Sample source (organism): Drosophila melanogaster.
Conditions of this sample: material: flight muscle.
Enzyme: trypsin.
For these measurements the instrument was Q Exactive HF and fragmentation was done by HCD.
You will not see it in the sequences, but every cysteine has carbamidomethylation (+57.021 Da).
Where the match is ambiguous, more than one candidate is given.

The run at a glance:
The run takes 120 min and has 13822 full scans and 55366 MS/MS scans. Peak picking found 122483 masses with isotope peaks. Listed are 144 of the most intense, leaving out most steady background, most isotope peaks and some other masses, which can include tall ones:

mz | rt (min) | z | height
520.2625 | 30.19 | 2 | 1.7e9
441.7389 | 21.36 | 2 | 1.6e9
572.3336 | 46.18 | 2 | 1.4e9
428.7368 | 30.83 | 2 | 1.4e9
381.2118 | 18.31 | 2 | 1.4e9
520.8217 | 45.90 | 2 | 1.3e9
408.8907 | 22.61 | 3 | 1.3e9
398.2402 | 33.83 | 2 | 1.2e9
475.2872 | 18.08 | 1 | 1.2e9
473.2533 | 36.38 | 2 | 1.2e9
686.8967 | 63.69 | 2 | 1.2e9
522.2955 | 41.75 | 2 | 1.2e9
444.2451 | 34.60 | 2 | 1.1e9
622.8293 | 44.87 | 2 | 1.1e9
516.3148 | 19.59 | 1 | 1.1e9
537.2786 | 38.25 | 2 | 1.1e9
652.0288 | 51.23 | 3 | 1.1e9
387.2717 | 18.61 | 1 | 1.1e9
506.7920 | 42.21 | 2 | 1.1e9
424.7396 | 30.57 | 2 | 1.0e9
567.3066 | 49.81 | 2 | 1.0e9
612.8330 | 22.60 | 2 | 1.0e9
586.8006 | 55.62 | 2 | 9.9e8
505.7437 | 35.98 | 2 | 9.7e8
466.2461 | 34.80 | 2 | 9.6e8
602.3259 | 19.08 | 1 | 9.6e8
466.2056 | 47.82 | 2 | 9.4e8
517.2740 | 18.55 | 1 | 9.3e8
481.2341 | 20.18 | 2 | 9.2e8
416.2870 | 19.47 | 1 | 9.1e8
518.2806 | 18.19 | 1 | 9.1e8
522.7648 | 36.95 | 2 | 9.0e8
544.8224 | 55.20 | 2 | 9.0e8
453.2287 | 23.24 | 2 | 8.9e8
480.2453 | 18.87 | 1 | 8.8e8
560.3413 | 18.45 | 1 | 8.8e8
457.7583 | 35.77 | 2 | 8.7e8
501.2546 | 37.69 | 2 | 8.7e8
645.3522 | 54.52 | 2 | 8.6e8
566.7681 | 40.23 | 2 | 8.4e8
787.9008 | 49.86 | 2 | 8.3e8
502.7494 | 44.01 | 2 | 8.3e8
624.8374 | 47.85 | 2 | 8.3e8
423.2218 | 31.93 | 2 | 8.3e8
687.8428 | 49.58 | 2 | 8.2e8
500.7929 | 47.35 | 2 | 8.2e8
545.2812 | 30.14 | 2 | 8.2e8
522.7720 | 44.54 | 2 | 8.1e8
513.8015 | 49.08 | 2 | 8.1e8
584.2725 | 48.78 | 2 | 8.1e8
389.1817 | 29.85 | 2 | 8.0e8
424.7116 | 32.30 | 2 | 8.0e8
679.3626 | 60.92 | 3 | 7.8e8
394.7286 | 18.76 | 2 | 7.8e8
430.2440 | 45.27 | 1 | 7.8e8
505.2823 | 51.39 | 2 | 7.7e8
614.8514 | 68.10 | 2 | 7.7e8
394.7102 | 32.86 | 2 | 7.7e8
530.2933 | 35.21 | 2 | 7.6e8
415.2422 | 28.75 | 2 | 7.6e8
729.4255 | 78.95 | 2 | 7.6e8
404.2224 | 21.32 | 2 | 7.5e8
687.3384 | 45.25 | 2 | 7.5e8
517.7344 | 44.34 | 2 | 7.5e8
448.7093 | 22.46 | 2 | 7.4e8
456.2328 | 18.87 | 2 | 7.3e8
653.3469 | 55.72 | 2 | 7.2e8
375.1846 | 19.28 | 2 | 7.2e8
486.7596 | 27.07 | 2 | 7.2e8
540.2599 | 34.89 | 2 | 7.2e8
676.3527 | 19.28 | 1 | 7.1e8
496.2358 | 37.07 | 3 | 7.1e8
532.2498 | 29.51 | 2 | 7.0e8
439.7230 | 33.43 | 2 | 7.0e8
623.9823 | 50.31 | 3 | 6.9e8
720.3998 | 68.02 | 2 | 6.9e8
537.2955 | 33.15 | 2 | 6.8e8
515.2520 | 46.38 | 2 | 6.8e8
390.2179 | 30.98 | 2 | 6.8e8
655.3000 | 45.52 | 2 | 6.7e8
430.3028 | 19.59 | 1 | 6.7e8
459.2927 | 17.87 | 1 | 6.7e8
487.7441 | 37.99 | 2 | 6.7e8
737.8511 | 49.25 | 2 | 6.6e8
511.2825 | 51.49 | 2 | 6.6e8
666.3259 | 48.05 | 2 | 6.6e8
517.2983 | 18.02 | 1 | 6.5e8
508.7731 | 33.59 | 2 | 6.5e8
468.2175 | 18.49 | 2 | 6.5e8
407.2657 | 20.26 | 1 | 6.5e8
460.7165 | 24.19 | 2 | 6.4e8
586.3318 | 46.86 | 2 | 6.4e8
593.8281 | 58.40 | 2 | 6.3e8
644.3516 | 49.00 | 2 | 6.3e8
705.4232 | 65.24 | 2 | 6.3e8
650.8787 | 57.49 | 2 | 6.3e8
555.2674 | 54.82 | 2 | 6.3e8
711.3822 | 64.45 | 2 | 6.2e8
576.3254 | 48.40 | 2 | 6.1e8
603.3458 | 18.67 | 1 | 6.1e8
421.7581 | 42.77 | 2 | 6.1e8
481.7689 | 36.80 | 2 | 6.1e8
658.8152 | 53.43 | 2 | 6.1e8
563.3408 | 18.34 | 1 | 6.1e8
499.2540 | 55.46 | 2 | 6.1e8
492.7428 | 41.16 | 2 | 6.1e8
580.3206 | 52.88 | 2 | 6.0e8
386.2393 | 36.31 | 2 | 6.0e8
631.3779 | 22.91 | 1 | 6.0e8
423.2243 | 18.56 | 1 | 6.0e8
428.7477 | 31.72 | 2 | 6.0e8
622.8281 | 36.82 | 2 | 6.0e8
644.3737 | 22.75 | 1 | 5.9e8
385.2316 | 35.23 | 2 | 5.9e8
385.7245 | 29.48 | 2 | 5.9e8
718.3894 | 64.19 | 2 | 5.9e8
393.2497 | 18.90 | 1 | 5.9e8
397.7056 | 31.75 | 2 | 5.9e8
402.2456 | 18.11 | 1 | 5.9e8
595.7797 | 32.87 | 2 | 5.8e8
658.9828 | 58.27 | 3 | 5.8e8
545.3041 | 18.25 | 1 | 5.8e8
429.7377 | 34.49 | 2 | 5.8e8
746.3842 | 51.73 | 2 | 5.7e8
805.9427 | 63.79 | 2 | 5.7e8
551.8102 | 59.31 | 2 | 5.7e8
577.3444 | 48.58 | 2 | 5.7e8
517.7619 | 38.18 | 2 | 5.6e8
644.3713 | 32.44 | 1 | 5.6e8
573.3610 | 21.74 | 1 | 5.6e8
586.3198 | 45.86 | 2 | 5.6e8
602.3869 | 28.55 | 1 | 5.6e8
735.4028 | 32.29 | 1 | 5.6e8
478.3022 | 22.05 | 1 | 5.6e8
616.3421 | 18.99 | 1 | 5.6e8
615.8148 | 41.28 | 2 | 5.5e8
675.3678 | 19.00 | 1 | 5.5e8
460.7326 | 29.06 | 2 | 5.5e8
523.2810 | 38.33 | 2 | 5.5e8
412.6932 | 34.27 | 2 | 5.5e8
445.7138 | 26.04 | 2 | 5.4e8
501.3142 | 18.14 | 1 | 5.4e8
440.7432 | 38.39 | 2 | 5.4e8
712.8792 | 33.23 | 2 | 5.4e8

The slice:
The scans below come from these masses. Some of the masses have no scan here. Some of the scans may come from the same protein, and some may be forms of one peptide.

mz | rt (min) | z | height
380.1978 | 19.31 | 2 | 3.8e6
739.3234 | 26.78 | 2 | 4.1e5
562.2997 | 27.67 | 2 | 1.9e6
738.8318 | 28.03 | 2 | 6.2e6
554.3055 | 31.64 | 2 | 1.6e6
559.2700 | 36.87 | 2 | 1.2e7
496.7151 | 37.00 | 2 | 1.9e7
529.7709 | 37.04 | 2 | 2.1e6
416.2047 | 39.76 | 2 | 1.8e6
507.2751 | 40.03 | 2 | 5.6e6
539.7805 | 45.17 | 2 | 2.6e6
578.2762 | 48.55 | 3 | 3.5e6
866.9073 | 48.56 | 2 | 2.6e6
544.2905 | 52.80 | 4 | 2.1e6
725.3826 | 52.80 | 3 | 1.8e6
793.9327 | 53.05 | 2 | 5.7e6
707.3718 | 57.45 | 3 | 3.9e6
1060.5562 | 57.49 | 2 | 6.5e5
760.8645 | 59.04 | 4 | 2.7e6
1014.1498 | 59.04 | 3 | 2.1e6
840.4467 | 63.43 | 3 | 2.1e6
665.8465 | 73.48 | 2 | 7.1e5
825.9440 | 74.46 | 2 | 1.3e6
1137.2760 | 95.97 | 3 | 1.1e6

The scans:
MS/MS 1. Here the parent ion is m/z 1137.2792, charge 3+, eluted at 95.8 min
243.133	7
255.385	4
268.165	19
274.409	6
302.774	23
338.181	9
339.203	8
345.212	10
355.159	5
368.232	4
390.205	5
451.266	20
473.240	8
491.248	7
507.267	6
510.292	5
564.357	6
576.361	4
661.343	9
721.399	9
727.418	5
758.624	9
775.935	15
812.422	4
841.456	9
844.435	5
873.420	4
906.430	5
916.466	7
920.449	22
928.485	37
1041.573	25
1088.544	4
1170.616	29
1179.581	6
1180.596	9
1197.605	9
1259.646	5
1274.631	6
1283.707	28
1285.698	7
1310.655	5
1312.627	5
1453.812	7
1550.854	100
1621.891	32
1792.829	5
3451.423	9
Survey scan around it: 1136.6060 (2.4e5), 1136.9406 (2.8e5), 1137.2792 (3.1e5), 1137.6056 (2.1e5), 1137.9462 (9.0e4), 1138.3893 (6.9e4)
Fragment annotation:
243.13  b2
268.17  int(VAP)
338.18  y2
339.20  int(PIQ)
390.21  b3
451.27  y3
473.24  b4-H2O
491.25  b4
510.29  int(PGLLE)
564.36  y4
727.42  y5
775.94  y13²⁺
812.42  b7-NH3
841.46  y6
928.49  y7
1041.57  y8
1170.62  y9
1283.71  y10
1453.81  y12
1550.85  y13
1621.89  y14
Top candidate: EIFTPIQEQTASLQTVAPGLLELSNYILYR isolated at M+2
Match probability: 98%
Protein: Glutactin (Glt, P33438)

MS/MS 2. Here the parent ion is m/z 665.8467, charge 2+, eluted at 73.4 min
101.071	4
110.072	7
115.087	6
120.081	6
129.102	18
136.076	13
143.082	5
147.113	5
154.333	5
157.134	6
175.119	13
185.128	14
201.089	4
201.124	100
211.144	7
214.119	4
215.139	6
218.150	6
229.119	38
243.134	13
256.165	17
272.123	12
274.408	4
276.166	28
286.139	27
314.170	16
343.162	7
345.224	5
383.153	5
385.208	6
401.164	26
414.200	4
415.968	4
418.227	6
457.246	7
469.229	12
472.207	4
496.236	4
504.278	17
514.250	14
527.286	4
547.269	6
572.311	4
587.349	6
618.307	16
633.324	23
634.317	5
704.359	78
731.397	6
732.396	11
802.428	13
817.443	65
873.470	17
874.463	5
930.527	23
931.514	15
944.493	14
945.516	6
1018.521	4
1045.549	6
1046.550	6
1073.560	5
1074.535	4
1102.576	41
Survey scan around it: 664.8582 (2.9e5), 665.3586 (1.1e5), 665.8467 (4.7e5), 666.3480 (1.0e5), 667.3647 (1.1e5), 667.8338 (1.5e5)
Fragment annotation:
157.13  int(LA-CO)
175.12  y1
185.13  int(LA)
201.09  int(AE)
201.12  a2
229.12  b2
276.17  y2
286.14  b3
314.17  int(LAE)
383.15  b4-H2O
401.16  b4
496.24  b5-H2O
504.28  y4
514.25  b5
633.32  y5
704.36  y6
817.44  y7
930.53  y8
1045.55  y9
1046.55  y9+i
1102.58  y10
Top candidate: DLGDLLAEVETR
Match probability: 99%
Protein: Ciz1 zinc finger protein, isoform A (Ciz1, Q9VT61)
Looks chimeric with: AALEAAAIAEAEAK/2 at m/z 664.85, with b2 143.08, y1 147.11, y2 218.15, b3 256.17, b4 385.21, y4 418.23, b6 527.29, y5 547.27, y6 618.31, y7 731.40, y8 802.43, y9 873.47

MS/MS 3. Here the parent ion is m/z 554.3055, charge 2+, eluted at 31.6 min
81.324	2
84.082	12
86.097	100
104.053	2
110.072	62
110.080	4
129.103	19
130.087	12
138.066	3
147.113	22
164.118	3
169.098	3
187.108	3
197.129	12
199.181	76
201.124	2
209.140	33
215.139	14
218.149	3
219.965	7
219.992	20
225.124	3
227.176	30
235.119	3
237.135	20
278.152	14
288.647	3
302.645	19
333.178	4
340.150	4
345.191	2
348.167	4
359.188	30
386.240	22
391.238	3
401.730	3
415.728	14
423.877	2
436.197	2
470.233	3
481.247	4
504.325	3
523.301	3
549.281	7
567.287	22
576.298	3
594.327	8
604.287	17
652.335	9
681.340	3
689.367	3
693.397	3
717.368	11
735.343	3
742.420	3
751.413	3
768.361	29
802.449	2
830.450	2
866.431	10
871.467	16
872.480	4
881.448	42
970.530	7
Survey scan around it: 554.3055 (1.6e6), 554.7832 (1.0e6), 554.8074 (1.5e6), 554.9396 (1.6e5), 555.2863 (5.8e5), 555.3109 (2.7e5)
Fragment annotation:
84.08  imm(K-NH3)
86.10  imm(L/I)
104.05  imm(M)
110.07  imm(H)
129.10  y1-H2O
130.09  y1-NH3
147.11  y1
209.14  a2
237.14  b2
278.15  y2
302.65  b5²⁺
348.17  b3-H2O
359.19  b6²⁺
391.24  y3
415.73  b7²⁺
481.25  b8²⁺
504.33  y4
604.29  b5
689.37  a6
717.37  b6
742.42  y6
830.45  b7
871.47  y7
970.53  y8
Top candidate: HVETHLLMK
Match probability: 99%
Protein: Small ribosomal subunit protein mS33 (mRpS33, Q9VEV5)
Looks chimeric with: LIISNPHGEK/2 at m/z 554.31, with b2 227.18, y3 333.18, y4 470.23, y5 567.29, y7 768.36, y8 881.45

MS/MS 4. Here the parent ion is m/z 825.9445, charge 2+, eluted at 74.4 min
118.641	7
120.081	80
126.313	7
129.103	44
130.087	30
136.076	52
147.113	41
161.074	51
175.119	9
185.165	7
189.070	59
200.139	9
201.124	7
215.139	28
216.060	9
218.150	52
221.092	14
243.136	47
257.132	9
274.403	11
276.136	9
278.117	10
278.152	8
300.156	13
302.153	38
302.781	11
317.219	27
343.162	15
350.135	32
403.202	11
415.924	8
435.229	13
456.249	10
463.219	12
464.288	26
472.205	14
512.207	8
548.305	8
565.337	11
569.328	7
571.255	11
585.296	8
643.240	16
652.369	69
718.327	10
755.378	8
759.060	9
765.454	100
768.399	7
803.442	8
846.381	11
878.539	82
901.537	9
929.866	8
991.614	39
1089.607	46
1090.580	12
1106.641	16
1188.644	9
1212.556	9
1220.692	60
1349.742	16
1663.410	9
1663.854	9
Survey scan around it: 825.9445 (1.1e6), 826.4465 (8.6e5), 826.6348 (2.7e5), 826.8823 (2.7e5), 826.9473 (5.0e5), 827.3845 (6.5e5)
Fragment annotation:
120.08  imm(F)
129.10  y1-H2O
130.09  y1-NH3
147.11  y1
161.07  a2
189.07  b2
200.14  y2-H2O
201.12  y2-NH3
215.14  int(LE-CO)
218.15  y2
243.14  int(LE)
302.15  b3
317.22  y3
343.16  int(NDL)
456.25  int(NDLL)
464.29  y4
472.21  int(LEND)
548.31  y5-NH3
565.34  y5
643.24  b6-NH3
652.37  y6
765.45  y7
878.54  y8
991.61  y9
1106.64  y10
1220.69  y11
1349.74  y12
Top candidate: GMLENDLLLSTFVAK
Match probability: 99%
Protein: Succinate dehydrogenase assembly factor 2-B, mitochondrial (CG12895, A1Z897)

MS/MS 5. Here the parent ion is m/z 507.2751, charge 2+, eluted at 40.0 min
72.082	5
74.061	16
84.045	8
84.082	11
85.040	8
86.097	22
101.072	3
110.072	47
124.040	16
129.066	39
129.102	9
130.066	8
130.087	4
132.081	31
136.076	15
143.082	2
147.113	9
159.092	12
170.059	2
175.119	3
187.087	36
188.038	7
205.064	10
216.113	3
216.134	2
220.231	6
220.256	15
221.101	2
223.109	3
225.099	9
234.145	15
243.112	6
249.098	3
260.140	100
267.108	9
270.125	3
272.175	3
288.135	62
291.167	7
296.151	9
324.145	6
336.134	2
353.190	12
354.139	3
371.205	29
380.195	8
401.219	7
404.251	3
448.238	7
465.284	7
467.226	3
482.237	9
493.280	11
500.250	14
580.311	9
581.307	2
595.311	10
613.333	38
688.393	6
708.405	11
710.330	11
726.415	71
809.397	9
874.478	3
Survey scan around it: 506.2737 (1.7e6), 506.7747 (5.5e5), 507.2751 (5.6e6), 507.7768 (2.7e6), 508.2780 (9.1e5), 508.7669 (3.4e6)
Fragment annotation:
74.06  a1
84.05  imm(E-H2O)
84.08  imm(K-NH3)
86.10  imm(L/I)
110.07  imm(H)
129.10  y1-H2O
130.09  y1-NH3
147.11  y1
159.09  imm(W)
216.13  y2-H2O
225.10  int(HS)
234.15  y2
249.10  int(EH-H2O)
260.14  a2
267.11  int(EH)
270.13  b2-H2O
288.14  b2
336.13  int(EHS-H2O)
353.19  y3-H2O
354.14  int(EHS)
371.21  y3
380.20  int(LEH)
401.22  b3
448.24  y7-NH3²⁺
467.23  int(LEHS)
482.24  y4-H2O
493.28  int(LLEH)
500.25  y4
613.33  y5
708.41  y6-H2O
726.42  y6
Top candidate: TWLLEHSK
Match probability: 99%
Protein: Glucose-6-phosphate isomerase (Pgi, P52029)

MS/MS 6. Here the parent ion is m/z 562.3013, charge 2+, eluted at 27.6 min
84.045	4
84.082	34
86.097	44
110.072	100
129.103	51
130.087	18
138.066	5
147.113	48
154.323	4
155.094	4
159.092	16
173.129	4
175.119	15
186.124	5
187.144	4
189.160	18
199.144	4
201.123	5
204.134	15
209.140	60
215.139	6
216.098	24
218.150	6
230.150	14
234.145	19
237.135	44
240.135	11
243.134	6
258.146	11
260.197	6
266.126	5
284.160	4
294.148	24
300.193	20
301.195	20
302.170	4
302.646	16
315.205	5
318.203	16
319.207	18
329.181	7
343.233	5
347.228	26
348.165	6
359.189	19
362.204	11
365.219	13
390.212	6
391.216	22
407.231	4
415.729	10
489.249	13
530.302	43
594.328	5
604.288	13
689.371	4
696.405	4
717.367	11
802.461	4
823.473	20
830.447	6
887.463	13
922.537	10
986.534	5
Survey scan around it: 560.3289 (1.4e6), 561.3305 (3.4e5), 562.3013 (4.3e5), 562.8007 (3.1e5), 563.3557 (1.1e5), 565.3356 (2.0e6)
Compared with scan 3, this peptide measures about 15.99 Da heavier. The peaks in common include scan 3's b2, b5, b5²⁺, b6, b6²⁺, b7, b7²⁺ and y1. Moved by the same mass, divided by the ion's charge: that scan's b8²⁺ to 489.25, y2 to 294.15, y3 to 407.23, y7 to 887.46, y8 to 986.53.
Fragment annotation:
84.05  imm(E-H2O)
84.08  imm(K-NH3)
86.10  imm(L/I)
110.07  imm(H)
129.10  y1-H2O
130.09  y1-NH3
147.11  y1
209.14  a2
230.15  y2-CH4SO
237.14  b2
294.15  y2
302.65  b5²⁺
343.23  y3-CH4SO
348.17  b3-H2O
359.19  b6²⁺
390.21  y3-NH3
407.23  y3
415.73  b7²⁺
489.25  b8²⁺
530.30  prec-CH4SO²⁺
604.29  b5
689.37  a6
717.37  b6
802.46  a7
823.47  y7-CH4SO
830.45  b7
887.46  y7
922.54  y8-CH4SO
986.53  y8
Top candidate: HVETHLLM(+15.99)K
Match probability: 99%
Protein: Small ribosomal subunit protein mS33 (mRpS33, Q9VEV5)

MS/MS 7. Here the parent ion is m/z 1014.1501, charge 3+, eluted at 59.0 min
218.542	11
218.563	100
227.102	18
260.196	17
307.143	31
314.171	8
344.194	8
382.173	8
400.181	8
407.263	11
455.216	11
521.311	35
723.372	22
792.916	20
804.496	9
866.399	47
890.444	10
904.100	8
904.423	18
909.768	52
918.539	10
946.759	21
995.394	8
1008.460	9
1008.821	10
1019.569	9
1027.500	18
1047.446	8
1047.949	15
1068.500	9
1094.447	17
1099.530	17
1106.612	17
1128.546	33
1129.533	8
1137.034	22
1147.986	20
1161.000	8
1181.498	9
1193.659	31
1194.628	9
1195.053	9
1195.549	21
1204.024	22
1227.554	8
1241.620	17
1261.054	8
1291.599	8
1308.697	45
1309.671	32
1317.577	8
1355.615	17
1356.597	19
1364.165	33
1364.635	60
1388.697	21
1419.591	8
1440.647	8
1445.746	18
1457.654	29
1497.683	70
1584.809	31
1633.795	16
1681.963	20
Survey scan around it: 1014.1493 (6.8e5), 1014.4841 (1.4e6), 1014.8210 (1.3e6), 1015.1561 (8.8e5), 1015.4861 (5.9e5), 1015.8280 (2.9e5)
Fragment annotation:
260.20  y2
314.17  b3
407.26  y3
455.22  int(PELD)
521.31  y4
723.37  y13²⁺
804.50  y7
918.54  y8
1008.46  prec-NH3³⁺
1019.57  y9
1047.45  b9-H2O
1068.50  y19²⁺
1106.61  y10
1137.03  y20²⁺
1193.66  y11
1204.02  b22²⁺
1308.70  y12
1317.58  b24²⁺
1355.62  y24-NH3²⁺
1364.17  y24²⁺
1445.75  y13
1633.80  y15
Top candidate: AIEPELDHCNEVSTHDSSTNGLINFIK
Match probability: 99%
Protein: Glucose-6-phosphate isomerase (Pgi, P52029)

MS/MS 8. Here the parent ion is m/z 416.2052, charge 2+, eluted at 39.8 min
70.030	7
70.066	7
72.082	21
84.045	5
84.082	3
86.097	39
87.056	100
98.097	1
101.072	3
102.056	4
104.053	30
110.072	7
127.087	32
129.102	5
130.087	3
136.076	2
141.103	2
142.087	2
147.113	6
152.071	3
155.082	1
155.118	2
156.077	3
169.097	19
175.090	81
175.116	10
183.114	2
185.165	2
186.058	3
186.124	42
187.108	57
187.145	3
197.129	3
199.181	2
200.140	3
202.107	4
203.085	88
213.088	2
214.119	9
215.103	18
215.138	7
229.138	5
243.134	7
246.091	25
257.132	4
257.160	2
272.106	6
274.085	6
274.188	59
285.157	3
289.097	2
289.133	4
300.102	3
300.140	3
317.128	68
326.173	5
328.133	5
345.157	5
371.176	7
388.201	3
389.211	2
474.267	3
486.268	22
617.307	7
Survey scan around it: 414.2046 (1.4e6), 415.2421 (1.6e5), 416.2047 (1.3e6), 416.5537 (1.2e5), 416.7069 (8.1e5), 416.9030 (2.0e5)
Fragment annotation:
70.07  imm(P)
72.08  imm(V)
104.05  imm(M)
175.12  y1
187.11  a2
215.10  b2
257.16  y2-NH3
274.19  y2
328.13  b3-H2O
389.21  y3
486.27  y4
617.31  y5
Top candidate: DVMPDVR
Match probability: 98%
Protein: Glucose-6-phosphate isomerase (Pgi, P52029)

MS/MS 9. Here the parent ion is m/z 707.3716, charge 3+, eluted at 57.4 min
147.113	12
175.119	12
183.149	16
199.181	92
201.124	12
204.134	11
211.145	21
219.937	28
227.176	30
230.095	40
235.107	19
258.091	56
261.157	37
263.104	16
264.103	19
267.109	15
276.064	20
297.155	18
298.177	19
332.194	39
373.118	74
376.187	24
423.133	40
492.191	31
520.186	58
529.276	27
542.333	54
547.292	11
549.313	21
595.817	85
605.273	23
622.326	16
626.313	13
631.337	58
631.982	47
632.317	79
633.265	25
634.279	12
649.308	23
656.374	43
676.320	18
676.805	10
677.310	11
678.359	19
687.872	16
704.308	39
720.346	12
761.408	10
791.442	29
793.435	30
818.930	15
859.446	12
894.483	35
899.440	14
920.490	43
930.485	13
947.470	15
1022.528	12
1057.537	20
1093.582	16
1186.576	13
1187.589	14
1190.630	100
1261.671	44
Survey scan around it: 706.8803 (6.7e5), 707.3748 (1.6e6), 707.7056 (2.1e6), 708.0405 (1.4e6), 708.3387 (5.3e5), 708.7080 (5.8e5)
Fragment annotation:
147.11  y1
183.15  int(IP-CO)
199.18  a2
204.13  y2
211.15  int(IP)
227.18  b2
230.10  int(PC-CO)
235.11  int(DF-CO)
258.09  int(PC)
261.16  y3
263.10  int(DF)
276.06  int(CD)
297.16  int(PAQ)
332.19  y4
373.12  int(PCD)
376.19  int(DFI)
423.13  int(CDF)
520.19  int(PCDF)
542.33  y6
547.29  y11²⁺
595.82  y12²⁺
622.33  y13-H2O²⁺
631.34  y13²⁺
631.98  y18³⁺
632.32  y18³⁺+i
649.31  int(PAQTHN)
656.37  y7
687.87  y14²⁺
704.31  int(PCDFIA)
761.41  y15²⁺
793.44  y8
818.93  y16²⁺
859.45  b7
894.48  y9
930.49  b8
947.47  y18²⁺
1022.53  y10
1093.58  y11
1190.63  y12
1261.67  y13
Top candidate: LIPCDFIAPAQTHNPIAGGK
Match probability: 99%
Protein: Glucose-6-phosphate isomerase (Pgi, P52029)

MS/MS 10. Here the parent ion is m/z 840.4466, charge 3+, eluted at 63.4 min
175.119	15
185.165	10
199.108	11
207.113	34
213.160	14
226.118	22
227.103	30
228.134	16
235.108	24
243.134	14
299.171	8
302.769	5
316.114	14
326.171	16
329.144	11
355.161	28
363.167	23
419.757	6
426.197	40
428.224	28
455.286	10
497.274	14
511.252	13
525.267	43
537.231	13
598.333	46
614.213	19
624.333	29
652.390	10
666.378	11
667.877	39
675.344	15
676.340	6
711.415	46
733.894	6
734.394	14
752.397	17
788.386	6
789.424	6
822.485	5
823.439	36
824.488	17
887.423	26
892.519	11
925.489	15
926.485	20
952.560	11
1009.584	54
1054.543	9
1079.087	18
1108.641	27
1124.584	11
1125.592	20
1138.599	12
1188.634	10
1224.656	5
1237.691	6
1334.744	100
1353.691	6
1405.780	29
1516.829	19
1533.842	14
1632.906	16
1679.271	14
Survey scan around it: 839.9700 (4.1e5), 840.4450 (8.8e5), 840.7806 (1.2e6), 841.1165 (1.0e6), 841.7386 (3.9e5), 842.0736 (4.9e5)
Fragment annotation:
199.11  int(PE-CO)
207.11  a2
226.12  int(QP)
227.10  int(PE)
228.13  int(VQ)
235.11  b2
299.17  int(VQA)
326.17  int(PEV)
329.14  int(QEA)
355.16  int(PQE)
363.17  b3
426.20  int(PQEA)
428.22  y4
511.25  int(PEVGQ)
525.27  int(PQEAV)
598.33  y6
624.33  int(PQEAVV)
667.88  y13²⁺
711.42  y7
887.42  b8
952.56  y9
1009.58  y10
1079.09  y21²⁺
1108.64  y11
1237.69  y12
1334.74  y13
1405.78  y14
1533.84  y15
1632.91  y16
Top candidate: YAQPQEAVVQAPEVGQILGISGHK
Match probability: 99%
Protein: Glutactin (Glt, P33438)

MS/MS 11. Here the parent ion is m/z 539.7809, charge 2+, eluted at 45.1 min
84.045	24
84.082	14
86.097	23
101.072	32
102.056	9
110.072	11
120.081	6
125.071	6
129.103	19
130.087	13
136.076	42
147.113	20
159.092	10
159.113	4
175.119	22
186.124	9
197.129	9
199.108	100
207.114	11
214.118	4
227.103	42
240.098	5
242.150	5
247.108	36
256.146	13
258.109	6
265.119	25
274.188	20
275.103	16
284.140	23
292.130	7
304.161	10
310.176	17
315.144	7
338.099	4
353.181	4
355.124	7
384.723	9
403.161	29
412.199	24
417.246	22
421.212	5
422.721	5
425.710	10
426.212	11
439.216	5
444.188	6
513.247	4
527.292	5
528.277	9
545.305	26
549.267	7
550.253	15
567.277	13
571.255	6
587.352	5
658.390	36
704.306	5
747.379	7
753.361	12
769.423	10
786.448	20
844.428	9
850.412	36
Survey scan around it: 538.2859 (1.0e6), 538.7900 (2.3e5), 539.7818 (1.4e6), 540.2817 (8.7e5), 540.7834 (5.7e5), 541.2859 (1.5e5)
Fragment annotation:
84.05  imm(E-H2O)
86.10  imm(L/I)
101.07  imm(Q)
102.06  a1
136.08  imm(Y)
175.12  y1
265.12  a2
275.10  b2-H2O
304.16  y2
384.72  y6-H2O²⁺
403.16  b3-H2O
417.25  y3
527.29  y4-H2O
528.28  y4-NH3
545.31  y4
658.39  y5
769.42  y6-NH3
786.45  y6
Top candidate: EYQLQLER
Match probability: 99%
Protein: Glutactin (Glt, P33438)

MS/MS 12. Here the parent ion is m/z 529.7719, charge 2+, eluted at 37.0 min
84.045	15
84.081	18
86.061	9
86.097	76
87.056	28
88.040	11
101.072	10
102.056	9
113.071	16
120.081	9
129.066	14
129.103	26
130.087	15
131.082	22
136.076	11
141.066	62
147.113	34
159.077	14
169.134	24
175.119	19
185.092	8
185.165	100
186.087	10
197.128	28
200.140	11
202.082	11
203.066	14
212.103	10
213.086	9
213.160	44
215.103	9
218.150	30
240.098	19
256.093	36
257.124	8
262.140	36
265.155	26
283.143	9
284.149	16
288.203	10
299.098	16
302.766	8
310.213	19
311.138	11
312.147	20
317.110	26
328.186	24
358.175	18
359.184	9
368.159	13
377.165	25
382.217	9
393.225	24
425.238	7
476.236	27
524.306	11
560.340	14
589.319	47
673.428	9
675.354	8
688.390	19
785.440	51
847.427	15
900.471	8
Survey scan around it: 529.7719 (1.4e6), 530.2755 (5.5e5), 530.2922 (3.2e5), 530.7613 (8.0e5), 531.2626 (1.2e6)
Fragment annotation:
84.08  imm(K-NH3)
86.10  imm(L/I)
88.04  imm(D)
129.10  y1-H2O
130.09  y1-NH3
131.08  a2
141.07  b2-H2O
147.11  y1
159.08  b2
256.09  b3-H2O
262.14  y2
310.21  int(PVL)
328.19  int(LVD)
377.17  y3
393.23  y7²⁺
425.24  int(DPVL)
476.24  y4
524.31  int(PVLVD)
589.32  y5
688.39  y6
785.44  y7
900.47  y8
Top candidate: GTDPVLVDDK
Match probability: 99%
Protein: Glucose-6-phosphate isomerase (Pgi, P52029)

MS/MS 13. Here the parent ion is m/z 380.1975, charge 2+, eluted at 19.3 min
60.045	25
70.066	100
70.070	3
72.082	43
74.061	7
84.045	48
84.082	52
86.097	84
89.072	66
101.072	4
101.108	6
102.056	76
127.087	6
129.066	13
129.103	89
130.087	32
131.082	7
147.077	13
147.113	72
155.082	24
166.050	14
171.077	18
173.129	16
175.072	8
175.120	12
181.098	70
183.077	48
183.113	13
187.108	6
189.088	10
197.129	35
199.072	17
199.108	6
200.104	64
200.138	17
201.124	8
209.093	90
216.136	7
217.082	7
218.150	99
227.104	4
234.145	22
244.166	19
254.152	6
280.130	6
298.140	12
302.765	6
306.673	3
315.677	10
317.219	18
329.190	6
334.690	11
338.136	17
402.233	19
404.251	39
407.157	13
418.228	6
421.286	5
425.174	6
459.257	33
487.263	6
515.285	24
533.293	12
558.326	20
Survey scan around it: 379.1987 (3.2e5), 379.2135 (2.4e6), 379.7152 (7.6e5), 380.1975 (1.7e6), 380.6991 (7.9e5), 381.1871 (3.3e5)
Fragment annotation:
60.05  imm(S)
70.07  imm(P)
72.08  imm(V)
84.05  imm(E-H2O)
84.08  imm(K-NH3)
101.11  imm(K)
102.06  a1
129.10  y1-H2O
130.09  y1-NH3
147.11  y1
199.11  a2
200.14  y2-H2O
201.12  y2-NH3
209.09  b2-H2O
218.15  y2
227.10  b2
306.67  y6-H2O²⁺
315.68  y6²⁺
317.22  y3
338.14  b3-H2O
404.25  y4
515.29  y5-H2O
533.29  y5
Top candidate: EPESVAK
Match probability: 99%
Protein: Glucose-6-phosphate isomerase (Pgi, P52029)

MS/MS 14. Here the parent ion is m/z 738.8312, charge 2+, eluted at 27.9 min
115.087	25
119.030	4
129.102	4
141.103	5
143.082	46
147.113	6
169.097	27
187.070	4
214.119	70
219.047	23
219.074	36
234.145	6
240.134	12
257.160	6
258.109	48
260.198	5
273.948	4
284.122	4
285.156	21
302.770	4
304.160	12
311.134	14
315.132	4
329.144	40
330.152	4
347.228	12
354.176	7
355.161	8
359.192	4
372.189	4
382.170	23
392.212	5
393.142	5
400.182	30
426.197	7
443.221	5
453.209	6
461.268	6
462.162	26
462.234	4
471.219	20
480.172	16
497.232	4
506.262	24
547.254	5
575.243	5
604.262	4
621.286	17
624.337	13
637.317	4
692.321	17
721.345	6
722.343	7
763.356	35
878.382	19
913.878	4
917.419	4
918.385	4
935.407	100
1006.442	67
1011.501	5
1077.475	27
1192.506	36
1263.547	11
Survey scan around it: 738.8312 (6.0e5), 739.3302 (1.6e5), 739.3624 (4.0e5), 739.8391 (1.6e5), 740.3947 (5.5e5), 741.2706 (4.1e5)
Fragment annotation:
115.09  a2
129.10  y1-H2O
143.08  b2
147.11  y1
187.07  int(AD)
214.12  b3
234.15  y2
257.16  a4
258.11  int(AAD)
285.16  b4
315.13  int(DAAG)
329.14  int(AAAD)
372.19  a5
382.17  b5-H2O
392.21  y4
400.18  b5
453.21  b6-H2O
471.22  b6
506.26  y5
604.26  y6-NH3
621.29  y6
692.32  y7
763.36  y8
878.38  y9
918.39  y10-NH3
935.41  y10
1006.44  y11
1077.48  y12
1192.51  y13
1263.55  y14
Top candidate: AAAADAAGDAADNGTSK
Match probability: 99%
Protein: Bacchus (Bacc, Q9VQF7)

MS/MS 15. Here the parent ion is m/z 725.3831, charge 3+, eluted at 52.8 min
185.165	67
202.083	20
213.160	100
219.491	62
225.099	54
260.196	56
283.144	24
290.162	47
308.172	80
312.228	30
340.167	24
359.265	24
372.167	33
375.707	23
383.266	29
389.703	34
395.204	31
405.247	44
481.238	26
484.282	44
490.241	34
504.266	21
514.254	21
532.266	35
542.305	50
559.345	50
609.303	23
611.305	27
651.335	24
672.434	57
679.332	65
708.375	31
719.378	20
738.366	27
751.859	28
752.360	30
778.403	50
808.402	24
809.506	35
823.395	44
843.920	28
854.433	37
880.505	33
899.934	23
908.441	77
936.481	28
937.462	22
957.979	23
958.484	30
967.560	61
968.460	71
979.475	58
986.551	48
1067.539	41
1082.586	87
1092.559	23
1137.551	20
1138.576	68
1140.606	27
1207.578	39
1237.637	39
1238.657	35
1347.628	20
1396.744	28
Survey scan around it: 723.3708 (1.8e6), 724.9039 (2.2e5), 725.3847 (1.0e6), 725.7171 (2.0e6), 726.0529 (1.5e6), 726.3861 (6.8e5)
Fragment annotation:
185.17  int(VL-CO)
202.08  int(SN)
213.16  int(VL)
225.10  int(HS)
260.20  y2
290.16  b3-H2O
308.17  b3
340.17  b6²⁺
359.27  y3
372.17  int(SHF)
389.70  b7²⁺
395.20  b4
405.25  y7²⁺
481.24  b9-H2O²⁺
484.28  y9²⁺
490.24  b9²⁺
504.27  a5
514.25  b5-H2O
532.27  b5
559.35  y5
651.34  a6
672.43  y6
679.33  b6
719.38  prec-H2O³⁺
751.86  b14²⁺
752.36  b14²⁺+i
778.40  b7
808.40  b15²⁺
843.92  b16²⁺
899.93  b17-NH3²⁺
908.44  b17²⁺
957.98  b18²⁺
958.48  b18²⁺+i
967.56  y9
979.48  b9
1082.59  y10
1092.56  b10
1207.58  b11
1396.74  y13
Top candidate: GLHSHFVSNIDGTHLAEVLK
Match probability: 99%
Protein: Glucose-6-phosphate isomerase (Pgi, P52029)

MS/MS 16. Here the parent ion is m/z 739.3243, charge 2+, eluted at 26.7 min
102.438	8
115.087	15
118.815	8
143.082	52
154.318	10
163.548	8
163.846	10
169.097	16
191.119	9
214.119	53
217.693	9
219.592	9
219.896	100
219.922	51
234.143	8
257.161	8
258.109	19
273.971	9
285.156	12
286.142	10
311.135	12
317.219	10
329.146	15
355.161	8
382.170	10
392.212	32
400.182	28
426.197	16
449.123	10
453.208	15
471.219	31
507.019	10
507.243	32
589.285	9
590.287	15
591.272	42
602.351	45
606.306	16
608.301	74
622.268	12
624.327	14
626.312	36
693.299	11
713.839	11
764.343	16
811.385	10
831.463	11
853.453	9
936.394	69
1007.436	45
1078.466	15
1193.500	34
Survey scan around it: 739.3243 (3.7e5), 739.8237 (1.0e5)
Relative to scan 14, the neutral mass is about 0.99 Da heavier. The peaks in common include that scan's b2, b3, b4, b5, b6, y2 and y4. Shifted by that mass: scan 14's y5 to 507.24, y6 to 622.27, y7 to 693.30, y8 to 764.34, y10 to 936.39.
Fragment annotation:
115.09  a2
143.08  b2
214.12  b3
234.14  y2
257.16  a4
258.11  int(AAD)
285.16  b4
329.15  int(AAAD)
382.17  b5-H2O
392.21  y4
400.18  b5
453.21  b6-H2O
471.22  b6
507.24  y5
622.27  y6
693.30  y7
764.34  y8
936.39  y10
1007.44  y11
1078.47  y12
1193.50  y13
Top candidate: AAAADAAGDAADN(+0.98)GTSK
Match probability: 99%
Protein: Bacchus (Bacc, Q9VQF7)

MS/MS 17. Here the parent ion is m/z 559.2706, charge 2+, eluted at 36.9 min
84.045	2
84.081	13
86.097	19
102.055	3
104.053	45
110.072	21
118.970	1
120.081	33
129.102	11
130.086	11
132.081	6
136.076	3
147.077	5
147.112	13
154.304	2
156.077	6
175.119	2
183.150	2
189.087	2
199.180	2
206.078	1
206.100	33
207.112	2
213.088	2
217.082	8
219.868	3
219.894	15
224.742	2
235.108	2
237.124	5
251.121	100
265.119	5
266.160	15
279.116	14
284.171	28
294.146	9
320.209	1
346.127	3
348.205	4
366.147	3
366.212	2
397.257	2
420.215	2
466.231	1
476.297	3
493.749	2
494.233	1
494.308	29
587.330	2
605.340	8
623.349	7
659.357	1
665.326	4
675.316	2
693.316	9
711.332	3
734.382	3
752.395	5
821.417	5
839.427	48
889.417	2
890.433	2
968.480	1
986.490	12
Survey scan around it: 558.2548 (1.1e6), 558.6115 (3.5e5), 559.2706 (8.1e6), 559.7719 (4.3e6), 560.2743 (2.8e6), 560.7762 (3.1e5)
Fragment annotation:
84.05  imm(E-H2O)
84.08  imm(K-NH3)
86.10  imm(L/I)
102.06  imm(E)
104.05  imm(M)
110.07  imm(H)
120.08  imm(F)
129.10  y1-H2O
130.09  y1-NH3
147.11  y1
189.09  int(SE-CO)
207.11  int(FS-CO)
217.08  int(SE)
235.11  int(FS)
251.12  a2
266.16  y2-H2O
279.12  b2
284.17  y2
348.21  int(PIH)
366.15  b3
397.26  y3
420.22  y7²⁺
476.30  y4-H2O
493.75  y8²⁺
494.31  y4
605.34  y5-H2O
623.35  y5
734.38  y6-H2O
752.40  y6
821.42  y7-H2O
839.43  y7
968.48  y8-H2O
986.49  y8
Top candidate: MFSEEPIHK
Match probability: 99%
Protein: Small ribosomal subunit protein mS33 (mRpS33, Q9VEV5)

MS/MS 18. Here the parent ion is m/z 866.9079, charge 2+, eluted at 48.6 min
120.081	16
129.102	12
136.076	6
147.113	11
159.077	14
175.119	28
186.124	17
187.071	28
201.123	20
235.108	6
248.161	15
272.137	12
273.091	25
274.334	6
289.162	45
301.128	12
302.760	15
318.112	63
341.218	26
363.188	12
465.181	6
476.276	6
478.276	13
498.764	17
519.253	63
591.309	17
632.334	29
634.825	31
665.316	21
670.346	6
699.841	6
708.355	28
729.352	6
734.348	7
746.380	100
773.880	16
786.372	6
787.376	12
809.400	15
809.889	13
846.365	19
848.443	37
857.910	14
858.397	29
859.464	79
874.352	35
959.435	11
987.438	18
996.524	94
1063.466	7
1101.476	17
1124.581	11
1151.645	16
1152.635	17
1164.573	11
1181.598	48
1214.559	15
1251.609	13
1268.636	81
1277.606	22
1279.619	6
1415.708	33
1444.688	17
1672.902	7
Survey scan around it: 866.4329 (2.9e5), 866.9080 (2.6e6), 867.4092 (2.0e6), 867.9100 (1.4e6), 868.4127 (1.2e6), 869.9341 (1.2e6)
Fragment annotation:
120.08  imm(F)
159.08  a2
175.12  y1
187.07  b2
235.11  int(FS)
272.14  y2-NH3
289.16  y2
318.11  b3
341.22  int(INI)
465.18  b4
478.28  int(HINI)
498.76  y8²⁺
519.25  y4
591.31  y10²⁺
632.33  y5
634.83  y11²⁺
699.84  y12-NH3²⁺
708.36  y12²⁺
729.35  y6-NH3
746.38  y6
773.88  y13²⁺
809.40  y14²⁺
857.91  prec-H2O²⁺
858.40  prec-NH3²⁺
859.46  y7
874.35  b8
959.44  a9
987.44  b9
996.52  y8
1101.48  b10
1124.58  y9
1164.57  y10-NH3
1181.60  y10
1214.56  b11
1251.61  y11-NH3
1268.64  y11
1415.71  y12
Top candidate: DAMFSGQHINITENR
Match probability: 99%
Protein: Glucose-6-phosphate isomerase (Pgi, P52029)

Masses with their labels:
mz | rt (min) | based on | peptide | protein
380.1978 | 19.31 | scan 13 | EPESVAK | Pgi
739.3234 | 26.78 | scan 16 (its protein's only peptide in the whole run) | AAAADAAGDAADN(+0.98)GTSK | Bacc (rests on one peptide)
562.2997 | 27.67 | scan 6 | HVETHLLM(+15.99)K | mRpS33
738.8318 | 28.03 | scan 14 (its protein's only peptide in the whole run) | AAAADAAGDAADNGTSK | Bacc (rests on one peptide)
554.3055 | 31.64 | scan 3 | HVETHLLMK | mRpS33
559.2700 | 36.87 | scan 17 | MFSEEPIHK | mRpS33
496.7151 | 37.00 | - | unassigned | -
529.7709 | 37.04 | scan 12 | GTDPVLVDDK | Pgi
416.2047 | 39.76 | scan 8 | DVMPDVR | Pgi
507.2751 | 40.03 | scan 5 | TWLLEHSK | Pgi
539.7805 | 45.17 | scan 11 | EYQLQLER | Glt
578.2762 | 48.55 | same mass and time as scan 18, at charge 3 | DAMFSGQHINITENR | Pgi
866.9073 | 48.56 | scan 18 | DAMFSGQHINITENR | Pgi
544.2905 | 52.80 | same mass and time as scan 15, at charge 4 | GLHSHFVSNIDGTHLAEVLK | Pgi
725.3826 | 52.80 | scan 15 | GLHSHFVSNIDGTHLAEVLK | Pgi
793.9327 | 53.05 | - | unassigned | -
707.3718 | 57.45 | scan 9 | LIPCDFIAPAQTHNPIAGGK | Pgi
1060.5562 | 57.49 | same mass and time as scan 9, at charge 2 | LIPCDFIAPAQTHNPIAGGK | Pgi
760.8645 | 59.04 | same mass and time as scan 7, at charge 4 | AIEPELDHCNEVSTHDSSTNGLINFIK | Pgi
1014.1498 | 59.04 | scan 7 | AIEPELDHCNEVSTHDSSTNGLINFIK | Pgi
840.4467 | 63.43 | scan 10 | YAQPQEAVVQAPEVGQILGISGHK | Glt
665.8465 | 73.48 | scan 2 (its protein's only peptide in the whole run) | DLGDLLAEVETR | Ciz1 (rests on one peptide)
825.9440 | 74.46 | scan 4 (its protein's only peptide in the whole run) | GMLENDLLLSTFVAK | CG12895 (rests on one peptide)
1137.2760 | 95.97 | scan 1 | EIFTPIQEQTASLQTVAPGLLELSNYILYR isolated at M+2 | Glt

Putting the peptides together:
- Scans 1, 10 and 11: 3 peptides of Glutactin (Glt, P33438). These scans cover residues 54-77, 430-459 and 835-842 of its 1026 residues.
- Scans 3, 6 and 17: 2 peptides of Small ribosomal subunit protein mS33 (mRpS33, Q9VEV5). These scans cover residues 44-52 and 63-71 of its 113 residues.
- Scans 5, 7, 8, 9, 12, 13, 15 and 18: 8 peptides of Glucose-6-phosphate isomerase (Pgi, P52029). These scans cover residues 87-101, 112-128, 182-201, 231-245, 405-424 and 528-554 of its 558 residues.